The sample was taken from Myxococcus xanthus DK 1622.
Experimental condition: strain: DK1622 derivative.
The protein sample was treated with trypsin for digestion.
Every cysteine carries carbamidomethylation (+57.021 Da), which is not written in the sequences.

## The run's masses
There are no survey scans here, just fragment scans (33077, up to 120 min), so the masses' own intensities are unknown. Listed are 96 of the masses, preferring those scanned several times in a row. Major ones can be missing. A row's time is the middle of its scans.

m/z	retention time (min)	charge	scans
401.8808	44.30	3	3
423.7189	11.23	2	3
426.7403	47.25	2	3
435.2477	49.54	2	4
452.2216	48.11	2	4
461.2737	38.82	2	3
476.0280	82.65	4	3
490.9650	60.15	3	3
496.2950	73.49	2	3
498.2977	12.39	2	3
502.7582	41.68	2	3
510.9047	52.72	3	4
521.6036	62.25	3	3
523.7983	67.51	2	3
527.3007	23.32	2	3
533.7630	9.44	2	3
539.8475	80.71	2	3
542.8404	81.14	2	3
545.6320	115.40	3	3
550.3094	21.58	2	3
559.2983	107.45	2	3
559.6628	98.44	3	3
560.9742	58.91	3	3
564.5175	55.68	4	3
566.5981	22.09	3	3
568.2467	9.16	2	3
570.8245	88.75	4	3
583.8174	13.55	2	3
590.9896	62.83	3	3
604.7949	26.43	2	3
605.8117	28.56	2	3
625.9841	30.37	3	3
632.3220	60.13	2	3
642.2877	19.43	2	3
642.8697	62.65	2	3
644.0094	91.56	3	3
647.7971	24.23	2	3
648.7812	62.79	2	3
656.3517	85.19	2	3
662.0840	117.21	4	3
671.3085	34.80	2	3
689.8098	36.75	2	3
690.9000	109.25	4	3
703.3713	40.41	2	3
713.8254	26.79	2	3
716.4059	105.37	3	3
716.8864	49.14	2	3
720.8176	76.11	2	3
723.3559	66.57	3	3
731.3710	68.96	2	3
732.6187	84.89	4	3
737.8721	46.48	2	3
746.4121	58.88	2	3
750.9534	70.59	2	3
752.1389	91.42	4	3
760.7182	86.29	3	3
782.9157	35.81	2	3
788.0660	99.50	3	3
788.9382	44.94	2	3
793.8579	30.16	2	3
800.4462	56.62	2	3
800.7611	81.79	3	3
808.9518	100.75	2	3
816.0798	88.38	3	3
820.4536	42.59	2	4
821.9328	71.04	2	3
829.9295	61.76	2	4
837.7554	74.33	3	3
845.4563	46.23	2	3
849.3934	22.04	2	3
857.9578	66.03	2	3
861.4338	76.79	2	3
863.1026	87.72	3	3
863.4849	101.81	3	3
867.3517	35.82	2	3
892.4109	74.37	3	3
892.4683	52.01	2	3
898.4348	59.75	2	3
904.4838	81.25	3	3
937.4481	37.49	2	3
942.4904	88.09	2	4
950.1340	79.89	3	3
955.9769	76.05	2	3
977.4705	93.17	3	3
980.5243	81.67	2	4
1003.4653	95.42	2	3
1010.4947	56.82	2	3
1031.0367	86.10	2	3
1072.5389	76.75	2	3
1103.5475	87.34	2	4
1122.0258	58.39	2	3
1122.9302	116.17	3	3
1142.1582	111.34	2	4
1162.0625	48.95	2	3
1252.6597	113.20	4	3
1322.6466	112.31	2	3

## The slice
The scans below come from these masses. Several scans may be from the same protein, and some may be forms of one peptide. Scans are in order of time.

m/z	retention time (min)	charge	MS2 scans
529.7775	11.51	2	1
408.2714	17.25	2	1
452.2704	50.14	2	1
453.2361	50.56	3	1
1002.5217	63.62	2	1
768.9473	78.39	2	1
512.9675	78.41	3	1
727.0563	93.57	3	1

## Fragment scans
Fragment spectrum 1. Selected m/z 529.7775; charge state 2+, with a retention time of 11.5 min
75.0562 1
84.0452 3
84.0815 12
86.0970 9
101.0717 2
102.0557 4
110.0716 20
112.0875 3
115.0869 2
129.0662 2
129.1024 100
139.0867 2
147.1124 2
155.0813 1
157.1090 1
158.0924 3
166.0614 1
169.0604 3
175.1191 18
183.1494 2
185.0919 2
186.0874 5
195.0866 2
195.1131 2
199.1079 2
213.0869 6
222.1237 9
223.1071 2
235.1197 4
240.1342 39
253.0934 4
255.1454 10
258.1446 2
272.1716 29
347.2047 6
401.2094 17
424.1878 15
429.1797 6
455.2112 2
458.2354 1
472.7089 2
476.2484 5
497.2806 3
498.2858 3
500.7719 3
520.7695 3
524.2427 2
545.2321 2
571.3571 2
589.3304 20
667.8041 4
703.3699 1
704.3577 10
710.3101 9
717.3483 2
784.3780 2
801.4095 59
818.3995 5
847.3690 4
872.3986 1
Peaks accounted for: 175.1191 -> y1 +R | 347.2047 -> y3 +TA | 476.2484 -> y4 +E | 589.3304 -> y5 +L | 704.3577 -> y6 +D | 801.4095 -> y7 +P | 401.2094 -> y7++ | 258.1446 -> b2 +EK | 157.1090 -> y1-H2O | 158.0924 -> y1-NH3 | 458.2354 -> y4-H2O | 784.3780 -> y7-NH3 | 240.1342 -> b2-H2O | 102.0557 -> a1 | 520.7695 -> precursor-H2O++ | 455.2112 -> internal PDLE | 84.0452 -> imm. E-H2O | 84.0815 -> imm. K-NH3 | 86.0970 -> imm. L/I | 112.0875 -> imm. R-NH3
Possible peptides:
1) EKPDLETAR: confident, 99%

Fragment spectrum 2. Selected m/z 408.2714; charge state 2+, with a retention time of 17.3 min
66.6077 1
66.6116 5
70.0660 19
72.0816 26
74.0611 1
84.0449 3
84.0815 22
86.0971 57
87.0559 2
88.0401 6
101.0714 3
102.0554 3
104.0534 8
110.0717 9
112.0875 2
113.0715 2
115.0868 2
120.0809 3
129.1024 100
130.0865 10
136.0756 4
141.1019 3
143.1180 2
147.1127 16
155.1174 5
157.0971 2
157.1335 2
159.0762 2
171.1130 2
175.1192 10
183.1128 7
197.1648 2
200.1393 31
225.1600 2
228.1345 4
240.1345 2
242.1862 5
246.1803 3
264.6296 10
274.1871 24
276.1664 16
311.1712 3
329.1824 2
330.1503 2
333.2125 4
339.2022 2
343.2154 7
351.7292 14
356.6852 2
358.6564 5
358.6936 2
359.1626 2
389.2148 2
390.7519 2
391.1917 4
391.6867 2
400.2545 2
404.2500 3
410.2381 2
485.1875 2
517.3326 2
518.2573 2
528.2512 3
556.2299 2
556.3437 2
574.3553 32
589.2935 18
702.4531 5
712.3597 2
Peaks accounted for: 147.1127 -> y1 +K | 246.1803 -> y2 +V | 333.2125 -> y3 +S | 404.2500 -> y4 +A | 517.3326 -> y5 +L | 574.3553 -> y6 +G | 702.4531 -> y7 +K | 351.7292 -> y7++ | 242.1862 -> b2 +LK | 129.1024 -> y1-H2O | 130.0865 -> y1-NH3 | 556.3437 -> y6-H2O | 343.2154 -> y7-NH3++ | 225.1600 -> b2-NH3 | 329.1824 -> internal GLAS | 72.0816 -> imm. V | 84.0815 -> imm. K-NH3 | 86.0971 -> imm. L/I
Possible peptides:
1) LKGLASVK: confident, 99%

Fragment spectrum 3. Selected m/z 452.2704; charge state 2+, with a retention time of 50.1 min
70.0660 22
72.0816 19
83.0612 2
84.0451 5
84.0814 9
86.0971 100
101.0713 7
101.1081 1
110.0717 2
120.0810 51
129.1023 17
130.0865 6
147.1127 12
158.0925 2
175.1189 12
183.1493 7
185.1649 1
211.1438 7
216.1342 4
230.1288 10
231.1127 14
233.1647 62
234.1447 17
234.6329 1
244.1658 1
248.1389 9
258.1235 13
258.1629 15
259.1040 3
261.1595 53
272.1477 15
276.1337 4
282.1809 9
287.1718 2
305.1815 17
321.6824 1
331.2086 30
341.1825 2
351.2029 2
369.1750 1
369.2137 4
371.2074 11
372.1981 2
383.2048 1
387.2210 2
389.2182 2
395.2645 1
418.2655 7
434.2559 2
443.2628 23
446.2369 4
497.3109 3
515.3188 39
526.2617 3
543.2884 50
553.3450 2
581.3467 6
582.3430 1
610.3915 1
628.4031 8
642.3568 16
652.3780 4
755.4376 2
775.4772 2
Peaks accounted for: 147.1127 -> y1 +K | 234.1447 -> y2 +S | 305.1815 -> y3 +A | 418.2655 -> y4 +L | 515.3188 -> y5 +P | 258.1629 -> y5++ | 628.4031 -> y6 +L | 775.4772 -> y7 +F | 276.1337 -> b2 +QF | 389.2182 -> b3 +L | 129.1023 -> y1-H2O | 130.0865 -> y1-NH3 | 216.1342 -> y2-H2O | 287.1718 -> y3-H2O | 497.3109 -> y5-H2O | 610.3915 -> y6-H2O | 258.1235 -> b2-H2O | 259.1040 -> b2-NH3 | 371.2074 -> b3-H2O | 581.3467 -> b5-H2O | 652.3780 -> b6-H2O | 101.0713 -> a1 | 248.1389 -> a2 | 443.2628 -> precursor-H2O++ | 183.1493 -> internal LP-CO | 211.1438 -> internal LP | 282.1809 -> internal PLA | 369.2137 -> internal PLAS | 395.2645 -> internal LPLA | 70.0660 -> imm. P | 84.0451 -> imm. Q-NH3 | 84.0814 -> imm. K-NH3 | 86.0971 -> imm. L/I | 101.1081 -> imm. K | 120.0810 -> imm. F
Possible peptides:
1) QFLPLASK: confident, 99%
Likely interfering peptide: FLVPDGVR, 2+, precursor 451.76. Ions: 175.1189 -> y1 | 261.1595 -> b2 | 331.2086 -> y3 | 446.2369 -> y4 | 543.2884 -> y5 | 642.3568 -> y6 | 755.4376 -> y7

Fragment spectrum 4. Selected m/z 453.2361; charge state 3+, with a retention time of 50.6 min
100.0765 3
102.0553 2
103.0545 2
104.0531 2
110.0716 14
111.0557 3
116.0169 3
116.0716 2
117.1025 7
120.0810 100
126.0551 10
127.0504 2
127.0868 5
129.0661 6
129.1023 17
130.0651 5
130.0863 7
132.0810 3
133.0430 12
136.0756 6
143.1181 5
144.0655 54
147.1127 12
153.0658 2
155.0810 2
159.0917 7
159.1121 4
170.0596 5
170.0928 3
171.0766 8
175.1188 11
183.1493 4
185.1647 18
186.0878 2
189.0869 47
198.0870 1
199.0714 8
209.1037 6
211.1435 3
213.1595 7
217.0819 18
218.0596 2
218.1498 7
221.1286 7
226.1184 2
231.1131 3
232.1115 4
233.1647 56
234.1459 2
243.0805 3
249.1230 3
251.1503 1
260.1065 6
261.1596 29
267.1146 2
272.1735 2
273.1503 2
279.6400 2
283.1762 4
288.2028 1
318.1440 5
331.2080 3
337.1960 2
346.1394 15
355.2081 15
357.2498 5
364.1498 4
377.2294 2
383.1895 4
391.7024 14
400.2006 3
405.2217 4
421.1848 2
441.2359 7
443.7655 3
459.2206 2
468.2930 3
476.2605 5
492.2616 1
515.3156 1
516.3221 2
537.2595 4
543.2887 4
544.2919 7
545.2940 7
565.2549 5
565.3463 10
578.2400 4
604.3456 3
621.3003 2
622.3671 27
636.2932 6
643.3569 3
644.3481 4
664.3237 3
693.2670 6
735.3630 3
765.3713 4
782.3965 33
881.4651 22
Peaks accounted for: 147.1127 -> y1 +K | 218.1498 -> y2 +A | 355.2081 -> y3 +H | 468.2930 -> y4 +L | 565.3463 -> y5 +P | 283.1762 -> y5++ | 622.3671 -> y6 +G | 782.3965 -> y7 +C | 391.7024 -> y7++ | 881.4651 -> y8 +V | 441.2359 -> y8++ | 217.0819 -> b2 +DT | 364.1498 -> b3 +F | 129.1023 -> y1-H2O | 130.0863 -> y1-NH3 | 337.1960 -> y3-H2O | 765.3713 -> y7-NH3 | 383.1895 -> y7-NH3++ | 199.0714 -> b2-H2O | 346.1394 -> b3-H2O | 459.2206 -> b4-H2O | 189.0869 -> a2 | 127.0868 -> internal GP-CO | 155.0810 -> internal GP | 183.1493 -> internal PL-CO | 185.1647 -> internal IV-CO | 209.1037 -> internal HA | 211.1435 -> internal PL | 213.1595 -> internal IV | 218.0596 -> internal CG | 221.1286 -> internal TF-CO | 231.1131 -> internal TF-H2O | 232.1115 -> internal VC-CO | 233.1647 -> internal FI-CO | 249.1230 -> internal TF | 251.1503 -> internal LH | 260.1065 -> internal VC | 261.1596 -> internal FI | 405.2217 -> internal GPLH | 110.0716 -> imm. H | 120.0810 -> imm. F | 133.0430 -> imm. C(cam)
Possible peptides:
1) DTFIVCGPLHAK: confident, 99%

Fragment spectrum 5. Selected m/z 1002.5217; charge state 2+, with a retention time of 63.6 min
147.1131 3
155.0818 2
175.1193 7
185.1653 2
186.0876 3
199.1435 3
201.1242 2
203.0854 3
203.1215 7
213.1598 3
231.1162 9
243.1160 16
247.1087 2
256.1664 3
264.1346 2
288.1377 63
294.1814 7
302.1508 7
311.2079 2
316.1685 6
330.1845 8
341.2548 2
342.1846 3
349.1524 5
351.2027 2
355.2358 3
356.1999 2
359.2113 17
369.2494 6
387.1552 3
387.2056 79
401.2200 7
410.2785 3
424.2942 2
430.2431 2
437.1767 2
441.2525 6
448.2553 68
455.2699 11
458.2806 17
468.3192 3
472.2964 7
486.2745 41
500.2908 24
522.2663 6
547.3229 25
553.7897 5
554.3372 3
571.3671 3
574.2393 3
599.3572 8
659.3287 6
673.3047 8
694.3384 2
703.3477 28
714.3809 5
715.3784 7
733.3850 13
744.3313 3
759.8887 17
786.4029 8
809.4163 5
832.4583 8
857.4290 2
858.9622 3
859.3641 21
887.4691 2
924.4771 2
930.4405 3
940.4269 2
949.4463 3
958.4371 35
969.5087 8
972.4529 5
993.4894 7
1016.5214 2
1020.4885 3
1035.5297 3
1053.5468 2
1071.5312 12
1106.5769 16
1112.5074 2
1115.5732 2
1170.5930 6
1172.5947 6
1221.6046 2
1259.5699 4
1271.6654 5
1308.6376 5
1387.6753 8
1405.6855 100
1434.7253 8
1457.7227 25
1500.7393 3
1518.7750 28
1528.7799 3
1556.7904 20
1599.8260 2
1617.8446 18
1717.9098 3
Peaks accounted for: 147.1131 -> y1 +K | 294.1814 -> y2 +F | 351.2027 -> y3 +G | 448.2553 -> y4 +P | 547.3229 -> y5 +V | 733.3850 -> y7 +AD | 832.4583 -> y8 +V | 969.5087 -> y9 +H | 1106.5769 -> y10 +H | 553.7897 -> y10++ | 1221.6046 -> y11 +D | 1308.6376 -> y12 +S | 1405.6855 -> y13 +P | 703.3477 -> y13++ | 1518.7750 -> y14 +L | 759.8887 -> y14++ | 1617.8446 -> y15 +V | 809.4163 -> y15++ | 858.9622 -> y16++ +V | 924.4771 -> y17++ +M | 288.1377 -> b3 +GVM | 387.2056 -> b4 +V | 486.2745 -> b5 +V | 599.3572 -> b6 +L | 1035.5297 -> b10 | 1172.5947 -> b11 +H | 1271.6654 -> b12 +V | 1457.7227 -> b14 +AD | 1556.7904 -> b15 +V | 430.2431 -> y4-H2O | 715.3784 -> y7-H2O | 1387.6753 -> y13-H2O | 694.3384 -> y13-H2O++ | 1599.8260 -> y15-H2O | 359.2113 -> a4 | 458.2806 -> a5 | 571.3671 -> a6 | 155.0818 -> internal PG | 185.1653 -> internal VL-CO | 199.1435 -> internal VV | 203.1215 -> internal VM-CO | 213.1598 -> internal VL | 231.1162 -> internal VM | 302.1508 -> internal PGF | 330.1845 -> internal VMV | 401.2200 -> internal VPGF | 437.1767 -> internal PSDH | 574.2393 -> internal PSDHH | 673.3047 -> internal PSDHHV
Possible peptides:
1) GVMVVLPSDHHVADVPGFK: confident, 99%

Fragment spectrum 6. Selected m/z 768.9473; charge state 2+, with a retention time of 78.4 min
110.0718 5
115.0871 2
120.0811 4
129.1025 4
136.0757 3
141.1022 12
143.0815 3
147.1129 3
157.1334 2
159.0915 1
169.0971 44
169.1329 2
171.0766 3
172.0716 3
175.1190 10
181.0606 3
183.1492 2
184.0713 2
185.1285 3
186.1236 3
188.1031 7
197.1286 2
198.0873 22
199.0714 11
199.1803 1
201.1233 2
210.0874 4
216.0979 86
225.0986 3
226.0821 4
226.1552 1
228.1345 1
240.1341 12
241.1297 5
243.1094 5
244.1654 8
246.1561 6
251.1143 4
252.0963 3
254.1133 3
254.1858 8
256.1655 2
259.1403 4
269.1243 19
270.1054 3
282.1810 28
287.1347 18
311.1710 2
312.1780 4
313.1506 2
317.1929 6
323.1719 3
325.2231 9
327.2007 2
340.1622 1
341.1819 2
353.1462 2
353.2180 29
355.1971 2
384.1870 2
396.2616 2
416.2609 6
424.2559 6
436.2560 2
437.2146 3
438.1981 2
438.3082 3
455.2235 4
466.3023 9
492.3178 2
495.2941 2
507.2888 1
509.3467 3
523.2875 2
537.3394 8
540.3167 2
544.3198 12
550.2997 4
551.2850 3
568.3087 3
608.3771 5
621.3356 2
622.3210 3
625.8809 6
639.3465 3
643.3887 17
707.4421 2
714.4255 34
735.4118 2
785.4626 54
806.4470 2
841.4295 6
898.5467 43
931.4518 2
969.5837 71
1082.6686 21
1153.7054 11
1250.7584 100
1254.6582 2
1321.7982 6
Peaks accounted for: 175.1190 -> y1 +R | 246.1561 -> y2 +A | 317.1929 -> y3 +A | 416.2609 -> y4 +V | 544.3198 -> y5 +Q | 643.3887 -> y6 +V | 714.4255 -> y7 +A | 785.4626 -> y8 +A | 898.5467 -> y9 +L | 969.5837 -> y10 +A | 1082.6686 -> y11 +I | 1153.7054 -> y12 +A | 1250.7584 -> y13 +P | 625.8809 -> y13++ | 1321.7982 -> y14 +A | 216.0979 -> b2 +NT | 287.1347 -> b3 +A | 384.1870 -> b4 +P | 455.2235 -> b5 +A | 568.3087 -> b6 +I | 639.3465 -> b7 +A | 198.0873 -> b2-H2O | 199.0714 -> b2-NH3 | 269.1243 -> b3-H2O | 270.1054 -> b3-NH3 | 437.2146 -> b5-H2O | 438.1981 -> b5-NH3 | 550.2997 -> b6-H2O | 551.2850 -> b6-NH3 | 621.3356 -> b7-H2O | 622.3210 -> b7-NH3 | 806.4470 -> b9-NH3 | 188.1031 -> a2 | 259.1403 -> a3 | 540.3167 -> a6 | 115.0871 -> internal AA-CO | 141.1022 -> internal AP-CO | 143.0815 -> internal AA | 157.1334 -> internal AI-CO | 169.0971 -> internal AP | 185.1285 -> internal AI | 228.1345 -> internal VQ | 240.1341 -> internal APA | 256.1655 -> internal AIA | 282.1810 -> internal PAI | 327.2007 -> internal VQV | 341.1819 -> internal TAPA | 353.2180 -> internal APAI | 466.3023 -> internal PAIAL | 537.3394 -> internal PAIALA
Possible peptides:
1) NTAPAIALAAVQVAAR: confident, 99%

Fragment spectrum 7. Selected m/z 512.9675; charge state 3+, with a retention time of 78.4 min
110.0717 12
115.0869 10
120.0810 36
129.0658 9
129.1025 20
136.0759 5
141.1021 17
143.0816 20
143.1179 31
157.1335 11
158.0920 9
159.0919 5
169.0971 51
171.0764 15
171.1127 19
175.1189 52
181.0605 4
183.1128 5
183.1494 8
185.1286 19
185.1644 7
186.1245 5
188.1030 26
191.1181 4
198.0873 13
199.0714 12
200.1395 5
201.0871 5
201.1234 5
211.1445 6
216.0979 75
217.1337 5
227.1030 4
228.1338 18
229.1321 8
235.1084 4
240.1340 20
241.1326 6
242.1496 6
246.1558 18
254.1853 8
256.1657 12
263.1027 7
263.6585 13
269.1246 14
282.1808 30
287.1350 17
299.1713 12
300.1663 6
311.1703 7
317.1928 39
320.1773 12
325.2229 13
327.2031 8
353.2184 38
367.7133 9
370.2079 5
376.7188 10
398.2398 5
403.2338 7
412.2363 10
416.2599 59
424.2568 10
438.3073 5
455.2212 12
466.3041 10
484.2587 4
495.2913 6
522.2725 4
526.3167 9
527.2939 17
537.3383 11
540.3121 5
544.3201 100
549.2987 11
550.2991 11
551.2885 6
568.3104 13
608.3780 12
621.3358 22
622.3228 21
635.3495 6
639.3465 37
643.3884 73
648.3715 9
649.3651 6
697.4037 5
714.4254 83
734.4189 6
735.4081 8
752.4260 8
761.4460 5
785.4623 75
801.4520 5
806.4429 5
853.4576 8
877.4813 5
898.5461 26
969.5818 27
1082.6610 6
The same neutral mass as scan 6, at another charge and at about the same time. Shared peaks include scan 6's y4, y5, y6, y7, y8, y9, y10 and y11.
Peaks accounted for: 175.1189 -> y1 +R | 246.1558 -> y2 +A | 317.1928 -> y3 +A | 416.2599 -> y4 +V | 544.3201 -> y5 +Q | 643.3884 -> y6 +V | 714.4254 -> y7 +A | 785.4623 -> y8 +A | 898.5461 -> y9 +L | 969.5818 -> y10 +A | 1082.6610 -> y11 +I | 216.0979 -> b2 +NT | 287.1350 -> b3 +A | 455.2212 -> b5 +PA | 568.3104 -> b6 +I | 639.3465 -> b7 +A | 752.4260 -> b8 +L | 158.0920 -> y1-NH3 | 229.1321 -> y2-NH3 | 300.1663 -> y3-NH3 | 527.2939 -> y5-NH3 | 697.4037 -> y7-NH3 | 198.0873 -> b2-H2O | 199.0714 -> b2-NH3 | 269.1246 -> b3-H2O | 550.2991 -> b6-H2O | 621.3358 -> b7-H2O | 622.3228 -> b7-NH3 | 734.4189 -> b8-H2O | 735.4081 -> b8-NH3 | 806.4429 -> b9-NH3 | 877.4813 -> b10-NH3 | 188.1030 -> a2 | 540.3121 -> a6 | 115.0869 -> internal AA-CO | 141.1021 -> internal AP-CO | 143.0816 -> internal AA | 143.1179 -> internal AV-CO | 157.1335 -> internal AI-CO | 169.0971 -> internal AP | 171.1127 -> internal AV | 185.1286 -> internal AI | 200.1395 -> internal VQ-CO | 228.1338 -> internal VQ | 240.1340 -> internal APA | 242.1496 -> internal AAV | 256.1657 -> internal AIA | 282.1808 -> internal PAI | 299.1713 -> internal AVQ | 327.2031 -> internal VQV | 353.2184 -> internal APAI | 370.2079 -> internal AAVQ | 398.2398 -> internal AVQV | 466.3041 -> internal PAIAL | 537.3383 -> internal PAIALA
Possible peptides:
1) NTAPAIALAAVQVAAR: confident, 99%

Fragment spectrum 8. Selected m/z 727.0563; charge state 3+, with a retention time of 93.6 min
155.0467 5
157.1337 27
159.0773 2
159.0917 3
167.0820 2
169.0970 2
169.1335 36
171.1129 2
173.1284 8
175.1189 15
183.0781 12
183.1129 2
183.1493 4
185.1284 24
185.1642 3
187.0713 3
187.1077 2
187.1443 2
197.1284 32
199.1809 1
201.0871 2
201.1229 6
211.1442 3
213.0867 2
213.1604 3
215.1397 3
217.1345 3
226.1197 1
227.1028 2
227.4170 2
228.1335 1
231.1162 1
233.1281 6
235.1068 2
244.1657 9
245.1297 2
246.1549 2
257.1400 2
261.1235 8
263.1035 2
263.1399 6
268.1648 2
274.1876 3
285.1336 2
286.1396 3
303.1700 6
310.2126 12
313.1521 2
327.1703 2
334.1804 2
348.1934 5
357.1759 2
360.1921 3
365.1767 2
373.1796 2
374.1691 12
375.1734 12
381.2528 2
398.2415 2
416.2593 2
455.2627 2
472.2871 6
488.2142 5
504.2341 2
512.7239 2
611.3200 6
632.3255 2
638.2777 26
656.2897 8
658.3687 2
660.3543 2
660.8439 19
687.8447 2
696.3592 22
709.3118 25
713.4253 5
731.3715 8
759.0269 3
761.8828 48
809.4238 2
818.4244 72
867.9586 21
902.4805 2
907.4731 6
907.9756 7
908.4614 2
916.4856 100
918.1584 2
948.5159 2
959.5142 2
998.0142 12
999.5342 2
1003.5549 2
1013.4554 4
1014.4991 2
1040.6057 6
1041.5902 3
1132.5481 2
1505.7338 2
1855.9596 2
Peaks accounted for: 175.1189 -> y1 +R | 472.2871 -> y4 +PLS | 658.3687 -> y5 +W | 632.3255 -> y11++ | 660.8439 -> y12++ +G | 696.3592 -> y13++ +A | 761.8828 -> y14++ +M | 818.4244 -> y15++ +I | 867.9586 -> y16++ +V | 998.0142 -> y18++ +YP | 185.1284 -> b2 +AL | 348.1934 -> b3 +Y | 916.4856 -> b9 | 959.5142 -> b18++ | 455.2627 -> y4-NH3 | 228.1335 -> y4-NH3++ | 687.8447 -> y13-NH3++ | 1505.7338 -> y14-NH3 | 809.4238 -> y15-H2O++ | 907.4731 -> y17-H2O++ | 907.9756 -> y17-NH3++ | 157.1337 -> a2 | 159.0773 -> internal GT | 169.1335 -> internal PV-CO | 173.1284 -> internal LS-CO | 183.1129 -> internal LS-H2O | 183.1493 -> internal PL-CO | 185.1642 -> internal VI-CO | 197.1284 -> internal PV | 201.1229 -> internal LS | 211.1442 -> internal PL | 213.1604 -> internal VI | 217.1345 -> internal IM-CO | 233.1281 -> internal YP-CO | 245.1297 -> internal IM | 261.1235 -> internal YP | 310.2126 -> internal PVI | 360.1921 -> internal YPV | 159.0917 -> imm. W
Possible peptides:
1) ALYPVIMAGGSGTRFWPLSR: confident, 99%

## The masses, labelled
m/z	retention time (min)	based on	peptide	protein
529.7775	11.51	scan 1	EKPDLETAR	mannose-1-phosphate guanylyltransferase (Q1CY99)
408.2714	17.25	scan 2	LKGLASVK	mannose-1-phosphate guanylyltransferase (Q1CY99)
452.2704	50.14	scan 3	QFLPLASK	mannose-1-phosphate guanylyltransferase (Q1CY99)
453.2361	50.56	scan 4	DTFIVCGPLHAK	mannose-1-phosphate guanylyltransferase (Q1CY99)
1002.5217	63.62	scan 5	GVMVVLPSDHHVADVPGFK	mannose-1-phosphate guanylyltransferase (Q1CY99)
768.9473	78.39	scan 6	NTAPAIALAAVQVAAR	mannose-1-phosphate guanylyltransferase (Q1CY99)
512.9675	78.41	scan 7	NTAPAIALAAVQVAAR	mannose-1-phosphate guanylyltransferase (Q1CY99)
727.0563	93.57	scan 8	ALYPVIMAGGSGTRFWPLSR	mannose-1-phosphate guanylyltransferase (Q1CY99)

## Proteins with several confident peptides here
- Scans 1, 2, 3, 4, 5, 6, 7 and 8: 7 peptides of mannose-1-phosphate guanylyltransferase (MXAN_6501, Q1CY99). These scans cover residues 2-21, 27-34, 45-64, 86-101, 105-123 and 173-181 of its 354 residues.